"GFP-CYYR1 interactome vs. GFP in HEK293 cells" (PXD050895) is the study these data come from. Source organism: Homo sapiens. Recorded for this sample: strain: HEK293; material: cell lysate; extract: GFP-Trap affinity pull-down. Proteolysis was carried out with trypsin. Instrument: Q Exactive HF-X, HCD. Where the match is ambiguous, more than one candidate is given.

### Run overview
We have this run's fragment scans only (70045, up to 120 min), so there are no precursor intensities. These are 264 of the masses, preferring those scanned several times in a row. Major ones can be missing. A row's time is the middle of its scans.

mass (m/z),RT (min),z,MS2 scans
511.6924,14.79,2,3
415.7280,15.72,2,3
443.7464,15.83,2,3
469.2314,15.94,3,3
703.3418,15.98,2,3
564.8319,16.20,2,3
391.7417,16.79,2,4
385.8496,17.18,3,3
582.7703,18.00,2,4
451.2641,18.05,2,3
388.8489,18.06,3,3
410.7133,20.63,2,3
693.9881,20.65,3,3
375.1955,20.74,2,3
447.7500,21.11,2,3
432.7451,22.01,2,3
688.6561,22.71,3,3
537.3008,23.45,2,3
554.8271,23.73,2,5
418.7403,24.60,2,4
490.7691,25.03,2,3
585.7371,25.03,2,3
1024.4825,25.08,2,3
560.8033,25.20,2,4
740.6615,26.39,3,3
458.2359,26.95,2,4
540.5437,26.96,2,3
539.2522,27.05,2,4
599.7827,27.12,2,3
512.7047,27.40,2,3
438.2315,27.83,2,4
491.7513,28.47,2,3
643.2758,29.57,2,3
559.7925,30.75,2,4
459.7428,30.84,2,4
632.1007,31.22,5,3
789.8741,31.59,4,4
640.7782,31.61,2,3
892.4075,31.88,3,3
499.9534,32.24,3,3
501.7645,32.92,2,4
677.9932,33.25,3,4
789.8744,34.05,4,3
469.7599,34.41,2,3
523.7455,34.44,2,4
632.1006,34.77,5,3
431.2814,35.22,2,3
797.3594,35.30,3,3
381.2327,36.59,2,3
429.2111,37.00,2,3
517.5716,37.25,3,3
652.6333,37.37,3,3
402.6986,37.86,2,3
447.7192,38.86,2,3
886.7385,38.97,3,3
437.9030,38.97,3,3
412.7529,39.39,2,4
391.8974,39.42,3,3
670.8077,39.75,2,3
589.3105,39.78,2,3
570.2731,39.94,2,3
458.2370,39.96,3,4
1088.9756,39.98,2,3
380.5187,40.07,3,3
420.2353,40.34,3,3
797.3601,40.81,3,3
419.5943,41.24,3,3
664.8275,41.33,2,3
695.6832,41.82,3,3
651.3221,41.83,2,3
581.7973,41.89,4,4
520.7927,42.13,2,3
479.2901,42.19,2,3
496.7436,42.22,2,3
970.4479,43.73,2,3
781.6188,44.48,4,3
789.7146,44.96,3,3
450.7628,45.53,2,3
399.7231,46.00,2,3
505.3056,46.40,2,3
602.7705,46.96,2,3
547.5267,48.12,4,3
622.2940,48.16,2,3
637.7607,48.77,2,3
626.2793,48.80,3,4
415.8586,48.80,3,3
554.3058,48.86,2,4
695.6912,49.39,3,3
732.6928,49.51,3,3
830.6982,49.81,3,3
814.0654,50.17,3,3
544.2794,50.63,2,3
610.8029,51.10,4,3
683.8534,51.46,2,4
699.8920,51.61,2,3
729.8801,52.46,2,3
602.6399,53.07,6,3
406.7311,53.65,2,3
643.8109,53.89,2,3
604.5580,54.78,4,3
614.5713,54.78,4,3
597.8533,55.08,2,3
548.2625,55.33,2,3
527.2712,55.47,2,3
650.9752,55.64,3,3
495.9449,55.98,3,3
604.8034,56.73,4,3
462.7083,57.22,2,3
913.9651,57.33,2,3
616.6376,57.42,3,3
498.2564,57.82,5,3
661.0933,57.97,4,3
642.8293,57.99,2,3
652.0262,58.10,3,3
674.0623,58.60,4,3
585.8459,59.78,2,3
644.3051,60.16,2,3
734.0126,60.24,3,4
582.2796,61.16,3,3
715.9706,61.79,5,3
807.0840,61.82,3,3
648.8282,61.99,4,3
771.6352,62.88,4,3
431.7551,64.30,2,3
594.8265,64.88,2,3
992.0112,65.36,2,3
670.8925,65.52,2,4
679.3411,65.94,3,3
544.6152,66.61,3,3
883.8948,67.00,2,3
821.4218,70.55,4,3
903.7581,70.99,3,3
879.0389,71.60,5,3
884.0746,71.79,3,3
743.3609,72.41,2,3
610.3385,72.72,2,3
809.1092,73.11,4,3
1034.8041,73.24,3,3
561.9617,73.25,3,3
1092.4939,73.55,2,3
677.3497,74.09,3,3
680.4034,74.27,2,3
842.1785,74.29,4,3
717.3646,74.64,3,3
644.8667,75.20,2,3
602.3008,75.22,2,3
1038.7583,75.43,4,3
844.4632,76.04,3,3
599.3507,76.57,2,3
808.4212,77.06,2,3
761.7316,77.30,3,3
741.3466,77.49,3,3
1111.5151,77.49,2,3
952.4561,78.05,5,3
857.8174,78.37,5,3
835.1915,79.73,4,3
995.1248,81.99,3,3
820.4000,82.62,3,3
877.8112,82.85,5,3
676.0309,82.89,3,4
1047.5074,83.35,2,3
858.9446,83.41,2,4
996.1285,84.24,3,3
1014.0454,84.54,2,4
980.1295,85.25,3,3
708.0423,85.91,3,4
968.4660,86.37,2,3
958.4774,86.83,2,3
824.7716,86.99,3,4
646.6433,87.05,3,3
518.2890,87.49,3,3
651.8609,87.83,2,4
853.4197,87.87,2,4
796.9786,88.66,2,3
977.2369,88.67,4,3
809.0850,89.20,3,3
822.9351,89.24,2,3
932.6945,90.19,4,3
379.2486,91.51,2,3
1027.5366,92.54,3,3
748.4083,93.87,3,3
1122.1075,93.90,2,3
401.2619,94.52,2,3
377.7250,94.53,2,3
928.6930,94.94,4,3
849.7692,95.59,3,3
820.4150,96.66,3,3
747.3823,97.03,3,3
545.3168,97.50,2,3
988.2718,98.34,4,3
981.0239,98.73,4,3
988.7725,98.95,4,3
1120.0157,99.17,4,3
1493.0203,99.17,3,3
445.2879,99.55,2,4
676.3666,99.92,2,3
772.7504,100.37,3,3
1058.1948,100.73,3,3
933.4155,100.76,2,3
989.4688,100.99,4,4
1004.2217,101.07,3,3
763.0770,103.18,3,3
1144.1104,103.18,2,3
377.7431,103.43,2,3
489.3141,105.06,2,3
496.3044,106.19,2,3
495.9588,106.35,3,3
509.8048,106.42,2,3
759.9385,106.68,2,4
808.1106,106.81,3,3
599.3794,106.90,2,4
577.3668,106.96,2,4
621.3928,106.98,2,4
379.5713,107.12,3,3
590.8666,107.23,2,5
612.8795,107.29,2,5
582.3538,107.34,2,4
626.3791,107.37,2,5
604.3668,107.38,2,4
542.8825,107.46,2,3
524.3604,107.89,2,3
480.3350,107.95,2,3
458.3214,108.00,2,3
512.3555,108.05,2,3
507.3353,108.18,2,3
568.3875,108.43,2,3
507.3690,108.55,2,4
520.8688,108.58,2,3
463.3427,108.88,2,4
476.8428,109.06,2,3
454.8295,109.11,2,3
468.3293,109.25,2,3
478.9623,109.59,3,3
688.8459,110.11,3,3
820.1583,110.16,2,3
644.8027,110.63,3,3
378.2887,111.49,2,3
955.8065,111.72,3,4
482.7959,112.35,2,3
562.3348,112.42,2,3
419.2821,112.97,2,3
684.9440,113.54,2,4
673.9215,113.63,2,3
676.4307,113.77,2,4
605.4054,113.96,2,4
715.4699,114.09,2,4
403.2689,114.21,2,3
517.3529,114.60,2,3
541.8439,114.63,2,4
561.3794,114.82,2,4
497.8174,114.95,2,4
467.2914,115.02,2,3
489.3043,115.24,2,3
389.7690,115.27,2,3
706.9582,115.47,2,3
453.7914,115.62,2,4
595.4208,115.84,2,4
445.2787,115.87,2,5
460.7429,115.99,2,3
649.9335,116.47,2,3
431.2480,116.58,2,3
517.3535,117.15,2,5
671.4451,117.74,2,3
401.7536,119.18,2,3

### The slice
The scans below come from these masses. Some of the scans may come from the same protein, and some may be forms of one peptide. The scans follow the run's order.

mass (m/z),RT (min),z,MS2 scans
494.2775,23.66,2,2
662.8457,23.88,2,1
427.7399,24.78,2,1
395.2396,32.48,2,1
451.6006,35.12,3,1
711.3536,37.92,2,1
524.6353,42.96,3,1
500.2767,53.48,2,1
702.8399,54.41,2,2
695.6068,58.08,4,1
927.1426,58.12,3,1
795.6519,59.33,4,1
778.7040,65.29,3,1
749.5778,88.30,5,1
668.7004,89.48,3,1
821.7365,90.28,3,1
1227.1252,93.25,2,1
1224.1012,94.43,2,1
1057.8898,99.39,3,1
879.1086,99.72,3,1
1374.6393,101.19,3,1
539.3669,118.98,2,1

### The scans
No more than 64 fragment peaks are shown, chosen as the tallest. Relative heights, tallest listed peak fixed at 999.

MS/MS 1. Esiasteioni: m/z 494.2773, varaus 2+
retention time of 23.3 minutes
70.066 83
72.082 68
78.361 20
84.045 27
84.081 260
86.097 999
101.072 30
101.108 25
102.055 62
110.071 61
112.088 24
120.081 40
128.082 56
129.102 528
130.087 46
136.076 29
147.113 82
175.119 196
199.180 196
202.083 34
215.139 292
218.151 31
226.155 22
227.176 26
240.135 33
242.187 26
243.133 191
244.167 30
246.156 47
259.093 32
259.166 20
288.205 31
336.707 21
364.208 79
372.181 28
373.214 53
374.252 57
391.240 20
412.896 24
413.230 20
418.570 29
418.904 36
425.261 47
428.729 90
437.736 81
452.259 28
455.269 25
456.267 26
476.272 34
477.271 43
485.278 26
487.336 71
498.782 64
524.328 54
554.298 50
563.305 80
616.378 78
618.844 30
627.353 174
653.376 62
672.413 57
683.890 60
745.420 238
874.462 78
Peptide candidates:
- LEEELKAR 99%
Peak annotations: 84.045 [immonium E-H2O] | 84.081 [immonium K-NH3] | 86.097 [immonium L/I] | 101.108 [immonium K] | 102.055 [immonium E] | 112.088 [immonium R-NH3] | 175.119 [y1] | 215.139 [a2] | 242.187 [int(LK)] | 243.133 [b2] | 246.156 [y2] | 259.093 [int(EE)] | 364.208 [y6-H2O^2] | 372.181 [b3] | 373.214 [y6^2] | 374.252 [y3] | 428.729 [y7-H2O^2] | 437.736 [y7^2] | 487.336 [y4] | 616.378 [y5] | 745.420 [y6] | 874.462 [y7]

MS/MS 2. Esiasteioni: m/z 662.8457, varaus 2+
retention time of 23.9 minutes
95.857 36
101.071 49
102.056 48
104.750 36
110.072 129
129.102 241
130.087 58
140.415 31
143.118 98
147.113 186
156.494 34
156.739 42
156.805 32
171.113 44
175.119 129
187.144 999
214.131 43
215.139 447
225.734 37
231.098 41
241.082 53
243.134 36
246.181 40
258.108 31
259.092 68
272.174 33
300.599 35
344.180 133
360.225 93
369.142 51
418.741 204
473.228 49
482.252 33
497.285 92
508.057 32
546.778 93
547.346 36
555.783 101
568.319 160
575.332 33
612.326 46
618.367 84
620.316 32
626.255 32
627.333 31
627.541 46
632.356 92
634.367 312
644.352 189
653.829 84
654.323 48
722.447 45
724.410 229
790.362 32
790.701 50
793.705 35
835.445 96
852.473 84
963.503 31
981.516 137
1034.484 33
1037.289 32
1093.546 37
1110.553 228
Peptide candidates:
- TLEEQGVAHNVK 99%
Peak annotations: 101.071 [immonium Q] | 102.056 [immonium E] | 110.072 [immonium H] | 129.102 [y1-H2O] | 130.087 [y1-NH3] | 143.118 [int(VA-CO)] | 147.113 [y1] | 171.113 [int(VA)] | 187.144 [a2] | 215.139 [b2] | 231.098 [int(EE-CO)] | 241.082 [int(EE-H2O)] | 243.134 [int(LE)] | 246.181 [y2] | 258.108 [int(EQ)] | 259.092 [int(EE)] | 344.180 [b3] | 360.225 [y3] | 473.228 [b4] | 482.252 [y9-H2O^2] | 497.285 [y4] | 546.778 [y10-H2O^2] | 555.783 [y10^2] | 568.319 [y5] | 612.326 [y11^2] | 654.323 [precursor-NH3^2] | 724.410 [y7] | 835.445 [y8-NH3] | 852.473 [y8] | 963.503 [y9-H2O] | 981.516 [y9] | 1093.546 [y10-NH3] | 1110.553 [y10]

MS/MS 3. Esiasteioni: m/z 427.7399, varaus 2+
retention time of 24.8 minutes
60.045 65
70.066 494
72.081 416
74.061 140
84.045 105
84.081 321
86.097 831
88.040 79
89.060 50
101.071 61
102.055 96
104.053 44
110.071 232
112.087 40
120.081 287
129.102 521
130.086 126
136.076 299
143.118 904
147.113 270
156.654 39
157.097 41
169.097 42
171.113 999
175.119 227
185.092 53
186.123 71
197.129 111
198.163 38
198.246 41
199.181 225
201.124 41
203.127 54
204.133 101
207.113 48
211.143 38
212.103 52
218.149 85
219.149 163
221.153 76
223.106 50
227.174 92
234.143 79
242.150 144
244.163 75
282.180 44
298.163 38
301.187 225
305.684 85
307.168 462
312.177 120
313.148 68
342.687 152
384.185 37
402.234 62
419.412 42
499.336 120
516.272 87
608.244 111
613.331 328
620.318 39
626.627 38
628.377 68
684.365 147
Peptide candidates:
- GLAPNTPGK 99%
Peak annotations: 70.066 [immonium P] | 74.061 [immonium T] | 84.081 [immonium K-NH3] | 86.097 [immonium L/I] | 129.102 [y1-H2O] | 130.086 [y1-NH3] | 143.118 [a2] | 147.113 [y1] | 169.097 [int(AP)] | 171.113 [b2] | 186.123 [y2-H2O] | 204.133 [y2] | 212.103 [int(PN)] | 242.150 [b3] | 282.180 [int(LAP)] | 298.163 [y6-H2O^2] | 301.187 [y3] | 307.168 [y6^2] | 313.148 [int(PNT)] | 342.687 [y7^2] | 384.185 [int(APNT)] | 402.234 [y4] | 516.272 [y5] | 613.331 [y6] | 684.365 [y7]

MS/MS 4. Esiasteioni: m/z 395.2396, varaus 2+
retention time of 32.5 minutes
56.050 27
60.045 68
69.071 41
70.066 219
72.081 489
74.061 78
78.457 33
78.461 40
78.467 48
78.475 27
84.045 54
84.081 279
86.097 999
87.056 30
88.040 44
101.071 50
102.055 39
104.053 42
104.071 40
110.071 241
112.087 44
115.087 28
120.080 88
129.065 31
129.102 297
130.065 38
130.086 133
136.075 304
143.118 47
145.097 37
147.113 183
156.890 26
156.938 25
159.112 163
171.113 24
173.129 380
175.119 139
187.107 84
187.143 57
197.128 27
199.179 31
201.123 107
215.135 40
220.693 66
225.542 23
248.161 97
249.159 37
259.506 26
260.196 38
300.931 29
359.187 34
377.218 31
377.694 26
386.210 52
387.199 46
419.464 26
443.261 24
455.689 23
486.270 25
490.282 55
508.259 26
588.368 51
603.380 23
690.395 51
Peptide candidates:
- VSIIETK 98%
Peak annotations: 60.045 [immonium S] | 72.081 [immonium V] | 74.061 [immonium T] | 84.045 [immonium E-H2O] | 84.081 [immonium K-NH3] | 86.097 [immonium L/I] | 102.055 [immonium E] | 129.102 [y1-H2O] | 130.086 [y1-NH3] | 147.113 [y1] | 159.112 [a2] | 187.107 [b2] | 248.161 [y2] | 359.187 [y3-H2O] | 490.282 [y4] | 603.380 [y5] | 690.395 [y6]

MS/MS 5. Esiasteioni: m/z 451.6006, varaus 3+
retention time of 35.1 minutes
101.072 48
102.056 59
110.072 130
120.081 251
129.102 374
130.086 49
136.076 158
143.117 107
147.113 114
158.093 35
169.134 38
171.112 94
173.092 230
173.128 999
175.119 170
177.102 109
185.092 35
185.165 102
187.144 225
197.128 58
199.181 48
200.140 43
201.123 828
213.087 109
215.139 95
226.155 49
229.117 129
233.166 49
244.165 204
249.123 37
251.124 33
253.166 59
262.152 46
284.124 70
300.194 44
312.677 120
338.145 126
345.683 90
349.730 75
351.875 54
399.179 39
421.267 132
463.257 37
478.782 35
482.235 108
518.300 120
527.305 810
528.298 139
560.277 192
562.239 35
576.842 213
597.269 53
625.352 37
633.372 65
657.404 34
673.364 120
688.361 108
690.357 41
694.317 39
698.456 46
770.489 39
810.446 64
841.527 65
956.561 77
Peptide candidates:
- SLVPDALERKPK 99%
Peak annotations: 102.056 [immonium E] | 129.102 [y1-H2O] | 130.086 [y1-NH3] | 147.113 [y1] | 169.134 [int(VP-CO)] | 173.128 [a2] | 185.092 [int(PD-CO)] | 197.128 [int(VP)] | 201.123 [b2] | 213.087 [int(PD)] | 226.155 [y2-H2O] | 244.165 [y2] | 284.124 [int(PDA)] | 300.194 [b3] | 351.875 [y9^3] | 421.267 [y7^2] | 478.782 [y8^2] | 518.300 [y9-H2O^2] | 527.305 [y9^2] | 576.842 [y10^2] | 657.404 [y5] | 770.489 [y6] | 841.527 [y7] | 956.561 [y8]

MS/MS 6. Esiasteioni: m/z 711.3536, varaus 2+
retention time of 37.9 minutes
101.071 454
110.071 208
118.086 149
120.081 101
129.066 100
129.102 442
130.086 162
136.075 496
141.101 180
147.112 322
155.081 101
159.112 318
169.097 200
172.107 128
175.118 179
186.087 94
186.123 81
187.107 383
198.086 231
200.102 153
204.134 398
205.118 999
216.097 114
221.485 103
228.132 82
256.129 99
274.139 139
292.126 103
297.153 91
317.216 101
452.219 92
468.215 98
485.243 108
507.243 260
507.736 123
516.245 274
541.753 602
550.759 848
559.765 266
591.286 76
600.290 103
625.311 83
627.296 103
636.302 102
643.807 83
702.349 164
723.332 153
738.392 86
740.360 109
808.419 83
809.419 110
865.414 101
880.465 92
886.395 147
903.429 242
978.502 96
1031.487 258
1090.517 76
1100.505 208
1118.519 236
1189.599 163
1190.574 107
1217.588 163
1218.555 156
Peptide candidates:
- QAERPASYQSVSV 99%
Peak annotations: 101.071 [a1] | 118.086 [y1] | 136.075 [immonium Y] | 141.101 [int(PA-CO)] | 169.097 [int(PA)] | 172.107 [a2] | 187.107 [y2-H2O] | 198.086 [int(QS-H2O)] | 200.102 [b2] | 205.118 [y2] | 216.097 [int(QS)] | 256.129 [int(PAS)] | 274.139 [int(SVS)] | 292.126 [int(YQ)] | 452.219 [b8^2] | 468.215 [b4-NH3] | 485.243 [b4] | 507.243 [b9-H2O^2] | 507.736 [b9-NH3^2] | 516.245 [b9^2] | 550.759 [b10-H2O^2] | 559.765 [b10^2] | 600.290 [b11-H2O^2] | 636.302 [b6-NH3] | 643.807 [b12-H2O^2] | 702.349 [precursor-H2O^2] | 723.332 [b7-NH3] | 740.360 [b7] | 886.395 [b8-NH3] | 903.429 [b8] | 1031.487 [b9] | 1090.517 [a10] | 1100.505 [b10-H2O] | 1118.519 [b10] | 1189.599 [a11] | 1217.588 [b11]

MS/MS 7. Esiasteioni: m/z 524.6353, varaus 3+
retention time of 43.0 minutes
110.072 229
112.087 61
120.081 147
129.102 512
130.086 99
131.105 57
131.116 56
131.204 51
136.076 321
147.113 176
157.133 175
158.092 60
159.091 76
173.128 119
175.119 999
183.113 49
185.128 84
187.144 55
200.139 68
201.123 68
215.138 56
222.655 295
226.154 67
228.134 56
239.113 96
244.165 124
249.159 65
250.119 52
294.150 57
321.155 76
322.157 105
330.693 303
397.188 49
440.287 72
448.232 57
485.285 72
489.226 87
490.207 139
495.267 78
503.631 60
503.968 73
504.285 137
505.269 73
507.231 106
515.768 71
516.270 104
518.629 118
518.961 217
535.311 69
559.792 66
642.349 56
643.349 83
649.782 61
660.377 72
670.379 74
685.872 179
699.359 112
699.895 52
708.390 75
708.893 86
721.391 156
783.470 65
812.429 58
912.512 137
Peptide candidates:
- LAIRESIESEIRR 99%
Peak annotations: 112.087 [immonium R-NH3] | 157.133 [a2] | 158.092 [y1-NH3] | 173.128 [int(SI-CO)] | 175.119 [y1] | 183.113 [int(SI-H2O)] | 185.128 [b2] | 201.123 [int(SI)] | 222.655 [y3^2] | 330.693 [y5^2] | 495.267 [y8^2] | 518.629 [precursor-H2O^3] | 518.961 [precursor-NH3^3] | 559.792 [y9^2] | 643.349 [y5-NH3] | 660.377 [y5] | 685.872 [y11-NH3^2] | 721.391 [y12-NH3^2] | 783.470 [b7] | 912.512 [b8]

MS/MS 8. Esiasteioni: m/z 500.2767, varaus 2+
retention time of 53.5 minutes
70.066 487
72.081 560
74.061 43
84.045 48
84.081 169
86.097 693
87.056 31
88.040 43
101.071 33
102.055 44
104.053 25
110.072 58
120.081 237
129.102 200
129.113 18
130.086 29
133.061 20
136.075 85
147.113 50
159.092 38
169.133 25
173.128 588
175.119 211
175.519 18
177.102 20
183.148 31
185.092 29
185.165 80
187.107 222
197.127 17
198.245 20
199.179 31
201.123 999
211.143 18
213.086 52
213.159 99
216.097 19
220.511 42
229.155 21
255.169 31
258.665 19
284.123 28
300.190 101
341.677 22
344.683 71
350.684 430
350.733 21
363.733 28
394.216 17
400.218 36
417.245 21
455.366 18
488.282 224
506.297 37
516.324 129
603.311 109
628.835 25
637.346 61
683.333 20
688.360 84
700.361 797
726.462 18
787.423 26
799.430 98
Compared with scan 5, the neutral mass is about 353.24 Da lighter. Recurring here: scan 5's b2 and b3. Shifted by that mass, divided by the ion's charge: that scan's y6 to 417.245 (y3 here), y7 to 488.282 (y4 here), y8 to 603.311 (y5 here), y9^2 to 350.684 (y6^2 here), y10^2 to 400.218 (y7^2 here).
Peptide candidates:
- SLVPDALER 99%
Peak annotations: 70.066 [immonium P] | 72.081 [immonium V] | 84.045 [immonium E-H2O] | 86.097 [immonium L/I] | 88.040 [immonium D] | 102.055 [immonium E] | 129.113 [immonium R] | 169.133 [int(VP-CO)] | 173.128 [a2] | 175.119 [y1] | 185.092 [int(PD-CO)] | 185.165 [int(LV-CO)] | 197.127 [int(VP)] | 201.123 [b2] | 213.086 [int(PD)] | 213.159 [int(LV)] | 284.123 [int(PDA)] | 300.190 [b3] | 341.677 [y6-H2O^2] | 350.684 [y6^2] | 400.218 [y7^2] | 417.245 [y3] | 488.282 [y4] | 603.311 [y5] | 683.333 [y6-NH3] | 700.361 [y6] | 799.430 [y7]

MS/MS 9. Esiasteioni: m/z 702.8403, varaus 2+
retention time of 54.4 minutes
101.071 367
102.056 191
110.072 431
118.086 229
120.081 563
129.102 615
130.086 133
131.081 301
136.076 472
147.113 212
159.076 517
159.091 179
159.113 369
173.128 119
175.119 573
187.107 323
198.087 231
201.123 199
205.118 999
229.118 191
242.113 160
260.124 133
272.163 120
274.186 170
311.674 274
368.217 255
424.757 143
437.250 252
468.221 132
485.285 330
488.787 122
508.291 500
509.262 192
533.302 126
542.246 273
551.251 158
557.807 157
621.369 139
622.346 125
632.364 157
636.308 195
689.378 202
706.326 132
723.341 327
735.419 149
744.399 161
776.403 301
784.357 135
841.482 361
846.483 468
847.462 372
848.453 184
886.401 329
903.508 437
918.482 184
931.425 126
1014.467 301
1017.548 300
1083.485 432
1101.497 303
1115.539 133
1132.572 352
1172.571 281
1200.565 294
Against scan 6, this peptide measures about 17.03 Da lighter. Shared peaks include that scan's y1 and y2. Moved by the same mass: that scan's b4 to 468.221, b7 to 723.341, b8 to 886.401, b9 to 1014.467, b10 to 1101.497.
Peptide candidates:
- (pyro)-QAERPASYQSVSV 99%
Peak annotations: 101.071 [immonium Q] | 102.056 [immonium E] | 118.086 [y1] | 136.076 [immonium Y] | 187.107 [y2-H2O] | 205.118 [y2] | 468.221 [b4] | 542.246 [b10-H2O^2] | 551.251 [b10^2] | 636.308 [b6] | 723.341 [b7] | 886.401 [b8] | 1014.467 [b9] | 1083.485 [b10-H2O] | 1101.497 [b10] | 1172.571 [a11] | 1200.565 [b11]

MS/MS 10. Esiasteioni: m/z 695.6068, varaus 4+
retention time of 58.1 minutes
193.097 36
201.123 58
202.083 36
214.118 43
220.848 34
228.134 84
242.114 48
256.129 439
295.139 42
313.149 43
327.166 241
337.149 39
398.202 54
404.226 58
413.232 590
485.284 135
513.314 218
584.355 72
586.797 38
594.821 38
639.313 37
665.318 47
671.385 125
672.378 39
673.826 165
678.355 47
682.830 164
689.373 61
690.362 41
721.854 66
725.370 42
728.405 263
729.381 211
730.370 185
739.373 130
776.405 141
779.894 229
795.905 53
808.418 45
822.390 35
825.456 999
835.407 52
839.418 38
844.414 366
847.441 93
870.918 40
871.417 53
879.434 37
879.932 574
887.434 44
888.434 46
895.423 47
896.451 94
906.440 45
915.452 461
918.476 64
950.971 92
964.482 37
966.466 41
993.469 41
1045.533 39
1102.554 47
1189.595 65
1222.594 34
Peptide candidates:
- HGANKENLELNGSILSGGYPGSAPLQR 99%
Peak annotations: 201.123 [int(SI)] | 202.083 [int(SGG)] | 228.134 [int(NL)] | 242.114 [int(PGS)] | 256.129 [int(SAP)] | 313.149 [int(PGSA)] | 404.226 [y8-H2O^2] | 413.232 [y8^2] | 513.314 [y4] | 584.355 [y5] | 639.313 [b12^2] | 671.385 [y6] | 673.826 [b13-H2O^2] | 682.830 [b13^2] | 728.405 [y7] | 730.370 [b14-H2O^2] | 739.373 [b14^2] | 795.905 [b15^2] | 808.418 [y8-NH3] | 825.456 [y8] | 839.418 [b16^2] | 887.434 [b18-H2O^2] | 896.451 [b18^2] | 993.469 [b9] | 1045.533 [y10] | 1102.554 [y11] | 1189.595 [y12]

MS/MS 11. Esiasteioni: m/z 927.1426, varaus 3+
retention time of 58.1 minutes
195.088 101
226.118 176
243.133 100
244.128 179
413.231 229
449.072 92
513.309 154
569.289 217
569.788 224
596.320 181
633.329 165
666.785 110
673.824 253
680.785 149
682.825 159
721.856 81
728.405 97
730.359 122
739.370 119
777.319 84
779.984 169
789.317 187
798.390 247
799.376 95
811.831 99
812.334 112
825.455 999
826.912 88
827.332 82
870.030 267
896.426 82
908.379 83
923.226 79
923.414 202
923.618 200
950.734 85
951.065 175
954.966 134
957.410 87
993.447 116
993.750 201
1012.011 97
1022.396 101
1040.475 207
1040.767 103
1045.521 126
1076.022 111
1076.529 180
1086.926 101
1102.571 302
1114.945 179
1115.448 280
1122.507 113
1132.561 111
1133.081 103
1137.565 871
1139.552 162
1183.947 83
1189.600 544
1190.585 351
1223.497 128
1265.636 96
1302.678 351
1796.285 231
The same neutral mass as scan 10, at another charge and at about the same time. Recurring here: scan 10's b13^2, b14^2, y4, y7, y8, y8^2, y11 and y12.
Peptide candidates:
- HGANKENLELNGSILSGGYPGSAPLQR 90%
Peak annotations: 195.088 [b2] | 413.231 [y8^2] | 513.309 [y4] | 673.824 [b13-H2O^2] | 682.825 [b13^2] | 728.405 [y7] | 730.359 [b14-H2O^2] | 739.370 [b14^2] | 825.455 [y8] | 1102.571 [y11] | 1189.600 [y12] | 1302.678 [y13]

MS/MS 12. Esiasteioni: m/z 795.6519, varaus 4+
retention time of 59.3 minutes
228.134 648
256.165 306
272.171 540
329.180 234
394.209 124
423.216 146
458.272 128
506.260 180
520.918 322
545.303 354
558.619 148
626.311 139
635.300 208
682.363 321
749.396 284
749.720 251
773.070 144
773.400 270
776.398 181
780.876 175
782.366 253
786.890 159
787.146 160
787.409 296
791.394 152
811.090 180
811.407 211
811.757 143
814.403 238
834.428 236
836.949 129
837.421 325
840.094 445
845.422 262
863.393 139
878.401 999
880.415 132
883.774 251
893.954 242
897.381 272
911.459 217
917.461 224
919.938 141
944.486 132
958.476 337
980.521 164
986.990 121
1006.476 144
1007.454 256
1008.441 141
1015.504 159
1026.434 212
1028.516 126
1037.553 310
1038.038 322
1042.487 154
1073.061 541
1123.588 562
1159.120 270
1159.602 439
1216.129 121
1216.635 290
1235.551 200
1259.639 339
Peptide candidates:
- LNTTTMSNATANSSIRPIFGGTVYHSPVSR 99%
Peak annotations: 228.134 [b2] | 329.180 [b3] | 423.216 [y7^2] | 458.272 [y4] | 506.260 [y14^3] | 545.303 [y5] | 682.363 [y6] | 749.396 [y21^3] | 773.070 [y22^3] | 773.400 [y22^3 M+1] | 791.394 [precursor-NH3^4] | 811.090 [y23^3] | 836.949 [y15^2] | 840.094 [y24^3] | 845.422 [y7] | 863.393 [b8] | 883.774 [y25^3] | 917.461 [y26^3] | 944.486 [y8] | 980.521 [y18^2] | 1028.516 [y9-NH3] | 1037.553 [y19^2] | 1073.061 [y20^2] | 1123.588 [y21^2] | 1159.120 [y22^2] | 1216.129 [y23^2] | 1216.635 [y23^2 M+1] | 1259.639 [y24^2]

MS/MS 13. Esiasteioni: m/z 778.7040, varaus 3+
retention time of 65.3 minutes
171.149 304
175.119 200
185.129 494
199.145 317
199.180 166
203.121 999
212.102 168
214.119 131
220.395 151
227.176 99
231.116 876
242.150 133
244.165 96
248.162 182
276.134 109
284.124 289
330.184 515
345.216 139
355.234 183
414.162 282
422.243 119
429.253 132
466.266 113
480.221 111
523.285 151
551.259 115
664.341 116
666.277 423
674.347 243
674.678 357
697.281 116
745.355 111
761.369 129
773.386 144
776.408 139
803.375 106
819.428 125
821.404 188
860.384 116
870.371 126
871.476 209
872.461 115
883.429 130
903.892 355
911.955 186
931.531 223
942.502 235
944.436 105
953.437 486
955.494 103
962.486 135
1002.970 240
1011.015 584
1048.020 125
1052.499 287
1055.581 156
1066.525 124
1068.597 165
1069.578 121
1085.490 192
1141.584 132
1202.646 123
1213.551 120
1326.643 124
Peptide candidates:
- MVVVVSDDYLQSKECDFQTK 99%
Peak annotations: 203.121 [a2] | 231.116 [b2] | 248.162 [y2] | 330.184 [b3] | 429.253 [b4] | 523.285 [y4] | 745.355 [y12^2] | 860.384 [y14^2] | 870.371 [y7] | 903.892 [y15^2] | 944.436 [y16-H2O^2] | 953.437 [y16^2] | 1002.970 [y17^2] | 1052.499 [y18^2] | 1085.490 [y9] | 1213.551 [y10] | 1326.643 [y11]

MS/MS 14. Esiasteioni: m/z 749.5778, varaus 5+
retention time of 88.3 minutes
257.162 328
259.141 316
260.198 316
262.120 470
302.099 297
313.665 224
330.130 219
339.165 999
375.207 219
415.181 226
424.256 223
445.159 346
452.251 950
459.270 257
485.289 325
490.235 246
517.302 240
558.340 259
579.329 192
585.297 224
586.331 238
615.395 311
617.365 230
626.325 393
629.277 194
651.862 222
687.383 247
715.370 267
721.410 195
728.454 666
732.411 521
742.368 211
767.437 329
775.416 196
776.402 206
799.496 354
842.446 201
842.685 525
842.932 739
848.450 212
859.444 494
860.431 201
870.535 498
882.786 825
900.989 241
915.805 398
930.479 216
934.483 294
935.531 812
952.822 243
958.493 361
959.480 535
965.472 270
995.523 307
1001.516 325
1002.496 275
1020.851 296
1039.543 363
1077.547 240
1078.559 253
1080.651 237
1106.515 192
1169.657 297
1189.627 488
Peptide candidates:
- LADDVDLEQVANETHGHVGADLAALCSEAALQAIRK 90%
Peak annotations: 415.181 [b4] | 615.395 [y5] | 629.277 [b6] | 651.862 [y12^2] | 687.383 [y13^2] | 742.368 [b7] | 882.786 [y26^3] | 900.989 [y18^2] | 915.805 [y27^3] | 958.493 [y28^3] | 1001.516 [y29^3] | 1077.547 [y31^3] | 1189.627 [y11]

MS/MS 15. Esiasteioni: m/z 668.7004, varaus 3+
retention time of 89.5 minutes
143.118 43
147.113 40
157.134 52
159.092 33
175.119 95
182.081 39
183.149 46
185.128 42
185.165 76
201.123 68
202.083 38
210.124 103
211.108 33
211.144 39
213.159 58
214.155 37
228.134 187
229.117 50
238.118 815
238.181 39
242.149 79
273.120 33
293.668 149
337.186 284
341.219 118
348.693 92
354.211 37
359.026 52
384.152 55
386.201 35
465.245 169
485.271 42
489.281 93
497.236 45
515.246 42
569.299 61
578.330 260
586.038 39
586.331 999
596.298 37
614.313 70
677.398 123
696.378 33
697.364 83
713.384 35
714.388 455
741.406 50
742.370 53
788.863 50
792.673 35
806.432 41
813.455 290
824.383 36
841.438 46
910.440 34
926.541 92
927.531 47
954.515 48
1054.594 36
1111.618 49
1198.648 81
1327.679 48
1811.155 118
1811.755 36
Peptide candidates: none found

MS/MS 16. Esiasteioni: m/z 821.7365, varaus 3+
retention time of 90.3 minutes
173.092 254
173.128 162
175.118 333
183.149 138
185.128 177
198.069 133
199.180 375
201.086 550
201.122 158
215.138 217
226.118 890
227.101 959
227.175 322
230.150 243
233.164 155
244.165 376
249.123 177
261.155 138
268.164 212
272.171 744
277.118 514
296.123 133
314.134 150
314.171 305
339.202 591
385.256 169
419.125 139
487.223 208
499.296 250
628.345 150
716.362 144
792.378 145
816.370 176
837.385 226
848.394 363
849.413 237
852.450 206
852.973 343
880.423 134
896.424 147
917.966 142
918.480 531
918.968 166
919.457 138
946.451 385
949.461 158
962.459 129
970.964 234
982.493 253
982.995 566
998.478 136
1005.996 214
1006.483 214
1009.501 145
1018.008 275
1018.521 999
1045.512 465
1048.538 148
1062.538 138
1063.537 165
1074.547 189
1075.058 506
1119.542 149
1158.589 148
Peptide candidates:
- TKPM(ox)LETEVLDNDGGGLATIFEP 90%
Peak annotations: 227.101 [y2-H2O] | 230.150 [b2] | 716.362 [b6] | 837.385 [b16^2] | 946.451 [b8] | 970.964 [b19-H2O^2] | 1045.512 [b9] | 1158.589 [b10]

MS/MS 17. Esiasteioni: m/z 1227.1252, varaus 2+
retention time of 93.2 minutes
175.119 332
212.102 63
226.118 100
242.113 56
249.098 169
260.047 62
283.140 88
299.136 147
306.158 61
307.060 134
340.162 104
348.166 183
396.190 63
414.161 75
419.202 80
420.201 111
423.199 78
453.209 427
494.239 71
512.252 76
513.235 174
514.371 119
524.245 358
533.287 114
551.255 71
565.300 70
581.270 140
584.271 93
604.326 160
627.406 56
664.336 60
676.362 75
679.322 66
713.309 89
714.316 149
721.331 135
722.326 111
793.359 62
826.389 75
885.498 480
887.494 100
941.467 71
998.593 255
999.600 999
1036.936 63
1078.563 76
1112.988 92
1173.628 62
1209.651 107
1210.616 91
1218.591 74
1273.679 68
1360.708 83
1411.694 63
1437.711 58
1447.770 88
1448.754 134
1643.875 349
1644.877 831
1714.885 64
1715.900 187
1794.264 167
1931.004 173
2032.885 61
Peptide candidates:
- (ac)-AAGGPGAGSAAPVSSTSSLPLAALNMR 99%
Peak annotations: 175.119 [y1] | 212.102 [int(GGP)] | 226.118 [int(PGA)] | 242.113 [b3] | 283.140 [int(AGGP)] | 299.136 [b4] | 306.158 [y2] | 396.190 [b5] | 420.201 [y3] | 453.209 [b6] | 524.245 [b7] | 533.287 [y4] | 581.270 [b8] | 604.326 [y5] | 721.331 [b10-H2O] | 885.498 [y8] | 998.593 [y9] | 1218.591 [precursor-NH3^2] | 1273.679 [y12] | 1360.708 [y13] | 1447.770 [y14] | 1643.875 [y16] | 1714.885 [y17]

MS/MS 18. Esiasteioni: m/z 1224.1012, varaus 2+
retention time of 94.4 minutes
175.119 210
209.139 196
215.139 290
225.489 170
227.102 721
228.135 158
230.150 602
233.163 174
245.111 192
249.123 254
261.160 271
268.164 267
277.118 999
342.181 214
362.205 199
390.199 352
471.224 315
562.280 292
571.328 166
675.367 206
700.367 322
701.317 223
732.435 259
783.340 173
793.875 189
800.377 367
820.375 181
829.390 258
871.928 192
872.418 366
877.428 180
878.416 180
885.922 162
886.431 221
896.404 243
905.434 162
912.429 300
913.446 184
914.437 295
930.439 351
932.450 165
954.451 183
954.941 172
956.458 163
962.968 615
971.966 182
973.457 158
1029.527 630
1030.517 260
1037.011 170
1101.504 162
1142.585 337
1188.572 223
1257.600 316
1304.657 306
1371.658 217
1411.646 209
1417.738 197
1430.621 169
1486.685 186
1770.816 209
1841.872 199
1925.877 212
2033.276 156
Against scan 16, the neutral mass is about 16.00 Da lighter. Shared peaks include scan 16's b2. Shifted by that mass, divided by the ion's charge: scan 16's b6 to 700.367, b8 to 930.439, b9 to 1029.527, b10 to 1142.585, b16^2 to 829.390.
Peptide candidates:
- TKPMLETEVLDNDGGGLATIFEP 99%
Peak annotations: 227.102 [y2-H2O] | 228.135 [int(GGL)] | 230.150 [b2] | 245.111 [y2] | 342.181 [int(PML)] | 362.205 [int(TIF)] | 390.199 [int(IFE)] | 471.224 [int(PMLE)] | 571.328 [b5] | 700.367 [b6] | 701.317 [int(PMLETE)] | 820.375 [b16-H2O^2] | 829.390 [b16^2] | 877.428 [b17-NH3^2] | 885.922 [b17^2] | 886.431 [b17^2 M+1] | 912.429 [b18-H2O^2] | 913.446 [b8-NH3] | 930.439 [b8] | 962.968 [b19-H2O^2] | 971.966 [b19^2] | 1029.527 [b9] | 1142.585 [b10] | 1371.658 [b12] | 1486.685 [b13] | 1770.816 [b17] | 1841.872 [b18] | 1925.877 [b19-NH3]

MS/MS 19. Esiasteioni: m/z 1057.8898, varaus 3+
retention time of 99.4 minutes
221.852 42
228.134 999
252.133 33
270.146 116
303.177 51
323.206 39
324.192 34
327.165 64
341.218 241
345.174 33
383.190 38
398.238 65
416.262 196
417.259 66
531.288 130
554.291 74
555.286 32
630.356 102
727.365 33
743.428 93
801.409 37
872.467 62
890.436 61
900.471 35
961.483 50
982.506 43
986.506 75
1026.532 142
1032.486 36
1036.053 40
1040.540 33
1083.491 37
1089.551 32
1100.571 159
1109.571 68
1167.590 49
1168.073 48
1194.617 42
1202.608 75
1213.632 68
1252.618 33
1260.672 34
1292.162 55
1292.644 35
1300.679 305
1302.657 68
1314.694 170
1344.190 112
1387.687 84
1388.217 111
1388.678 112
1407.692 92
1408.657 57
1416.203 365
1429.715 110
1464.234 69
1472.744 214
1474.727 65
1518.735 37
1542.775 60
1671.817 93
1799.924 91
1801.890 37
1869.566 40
Peptide candidates:
- NIIGSSPVADFSAIKELDTLNNEIVDLQR 99%
Peak annotations: 228.134 [b2] | 303.177 [y2] | 323.206 [b3-H2O] | 324.192 [b3-NH3] | 341.218 [b3] | 345.174 [int(IGSS)] | 383.190 [int(PVAD)] | 398.238 [b4] | 416.262 [y3] | 531.288 [y4] | 554.291 [b6-H2O] | 555.286 [b6-NH3] | 630.356 [y5] | 743.428 [y6] | 872.467 [y7] | 900.471 [y15^2] | 986.506 [y8] | 1036.053 [y18^2] | 1100.571 [y9] | 1109.571 [y19^2] | 1202.608 [y21^2] | 1213.632 [y10] | 1292.162 [y23-NH3^2] | 1300.679 [y23^2] | 1314.694 [y11] | 1344.190 [y24^2] | 1387.687 [y25^2] | 1407.692 [y26-NH3^2] | 1416.203 [y26^2] | 1429.715 [y12] | 1464.234 [y27-NH3^2] | 1472.744 [y27^2] | 1542.775 [y13] | 1671.817 [y14] | 1799.924 [y15]

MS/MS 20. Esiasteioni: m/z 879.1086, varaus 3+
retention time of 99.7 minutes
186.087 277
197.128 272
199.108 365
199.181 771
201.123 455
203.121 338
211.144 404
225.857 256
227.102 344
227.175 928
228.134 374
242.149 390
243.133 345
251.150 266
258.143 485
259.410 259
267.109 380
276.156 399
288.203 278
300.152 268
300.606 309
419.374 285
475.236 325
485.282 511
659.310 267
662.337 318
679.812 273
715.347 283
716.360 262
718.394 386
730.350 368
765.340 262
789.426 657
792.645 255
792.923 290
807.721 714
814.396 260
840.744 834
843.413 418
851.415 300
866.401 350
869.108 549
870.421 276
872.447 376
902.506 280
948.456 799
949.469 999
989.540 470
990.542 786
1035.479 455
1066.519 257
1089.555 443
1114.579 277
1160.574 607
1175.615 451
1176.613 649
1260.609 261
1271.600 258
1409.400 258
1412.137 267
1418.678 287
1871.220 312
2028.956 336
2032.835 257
Peptide candidates:
- LCVSDRDVLPGTCVWSIASELIEK as its M+2 isotope 90%
Peak annotations: 258.143 [y2-H2O] | 276.156 [y2] | 718.394 [y6] | 789.426 [y7] | 840.744 [y23^3] | 866.401 [b16^2] | 872.447 [precursor-H2O^3] | 902.506 [y8] | 949.469 [b18-H2O^2] | 989.540 [y9] | 990.542 [y9 M+1] | 1175.615 [y10] | 1176.613 [y10 M+1] | 1260.609 [y23^2]

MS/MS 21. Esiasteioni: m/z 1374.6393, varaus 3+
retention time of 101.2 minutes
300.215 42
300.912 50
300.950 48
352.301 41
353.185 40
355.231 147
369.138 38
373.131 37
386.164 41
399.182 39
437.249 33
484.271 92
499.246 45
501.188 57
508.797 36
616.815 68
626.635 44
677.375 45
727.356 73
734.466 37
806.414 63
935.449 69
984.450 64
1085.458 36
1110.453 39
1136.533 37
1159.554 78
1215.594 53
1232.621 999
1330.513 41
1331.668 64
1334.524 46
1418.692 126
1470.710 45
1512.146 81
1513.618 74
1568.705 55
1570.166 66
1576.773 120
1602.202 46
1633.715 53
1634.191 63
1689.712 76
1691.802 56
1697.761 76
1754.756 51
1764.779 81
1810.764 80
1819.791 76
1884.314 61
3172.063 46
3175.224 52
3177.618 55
Peptide candidates:
- LLQEQDQELCEILCM(ox)PHYDIDSASVPSLEELNQFR 90%
Peak annotations: 355.231 [b3] | 373.131 [int(EQD)] | 386.164 [int(QEQ)] | 484.271 [b4] | 499.246 [int(LQEQ)] | 501.188 [int(QEQD)] | 616.815 [y10^2] | 677.375 [y5] | 727.356 [b6] | 806.414 [y6] | 935.449 [y7] | 984.450 [b8] | 1215.594 [y10-NH3] | 1232.621 [y10] | 1331.668 [y11] | 1418.692 [y12] | 1576.773 [y14] | 1691.802 [y15] | 1819.791 [y31^2] | 1884.314 [y32^2]

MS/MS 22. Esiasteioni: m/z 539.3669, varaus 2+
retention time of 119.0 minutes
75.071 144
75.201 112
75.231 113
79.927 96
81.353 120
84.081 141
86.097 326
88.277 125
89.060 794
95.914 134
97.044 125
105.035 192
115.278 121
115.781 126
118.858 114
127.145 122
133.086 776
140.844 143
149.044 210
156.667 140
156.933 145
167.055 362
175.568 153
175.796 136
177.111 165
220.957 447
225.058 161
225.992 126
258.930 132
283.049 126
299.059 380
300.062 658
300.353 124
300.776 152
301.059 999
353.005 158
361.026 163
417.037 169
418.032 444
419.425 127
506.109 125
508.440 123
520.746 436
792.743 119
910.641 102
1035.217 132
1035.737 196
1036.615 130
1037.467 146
Peptide candidates: not identified

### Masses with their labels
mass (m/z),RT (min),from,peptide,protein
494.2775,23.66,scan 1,LEEELKAR,PRC1
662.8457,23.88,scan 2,TLEEQGVAHNVK,NUB1
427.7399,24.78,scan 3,GLAPNTPGK,PRC1
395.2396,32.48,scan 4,VSIIETK,SENP2
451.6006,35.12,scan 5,SLVPDALERKPK,SRR
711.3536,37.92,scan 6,QAERPASYQSVSV,SRR
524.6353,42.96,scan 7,LAIRESIESEIRR,VCP
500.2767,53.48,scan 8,SLVPDALER,SRR
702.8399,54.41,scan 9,(pyro)-QAERPASYQSVSV,SRR
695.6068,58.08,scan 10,HGANKENLELNGSILSGGYPGSAPLQR,PRC1
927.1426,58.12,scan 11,HGANKENLELNGSILSGGYPGSAPLQR,PRC1
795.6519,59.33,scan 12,LNTTTMSNATANSSIRPIFGGTVYHSPVSR,PRC1
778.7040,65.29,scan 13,MVVVVSDDYLQSKECDFQTK,MYD88
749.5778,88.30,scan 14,LADDVDLEQVANETHGHVGADLAALCSEAALQAIRK,VCP
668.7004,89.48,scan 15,not assigned,-
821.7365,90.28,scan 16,TKPM(ox)LETEVLDNDGGGLATIFEP,XPO5
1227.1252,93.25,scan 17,(ac)-AAGGPGAGSAAPVSSTSSLPLAALNMR,MYD88
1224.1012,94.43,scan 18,TKPMLETEVLDNDGGGLATIFEP,XPO5
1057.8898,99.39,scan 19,NIIGSSPVADFSAIKELDTLNNEIVDLQR,EPS15
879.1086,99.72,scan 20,LCVSDRDVLPGTCVWSIASELIEK as its M+2 isotope,MYD88
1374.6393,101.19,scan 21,LLQEQDQELCEILCM(ox)PHYDIDSASVPSLEELNQFR,PRC1
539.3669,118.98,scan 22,not assigned,-

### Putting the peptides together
- Scans 1, 3, 10, 11, 12 and 21: 5 peptides of Protein regulator of cytokinesis 1 (PRC1, O43663). These scans cover residues 123-157, 402-409, 476-484, 488-517 and 542-568 of its 620 residues.
- Scans 5, 6, 8 and 9: 3 peptides of Serine racemase (SRR, Q9GZT4). These scans cover residues 66-77 and 328-340 of its 340 residues.
- Scans 7 and 14: 2 peptides of Transitional endoplasmic reticulum ATPase (VCP, P55072). These scans cover residues 390-425 and 697-709 of its 806 residues.
- Scans 13, 17 and 20: 3 peptides of Myeloid differentiation primary response protein MyD88 (MYD88, Q99836). These scans cover residues 2-28, 191-214 and 219-238 of its 296 residues.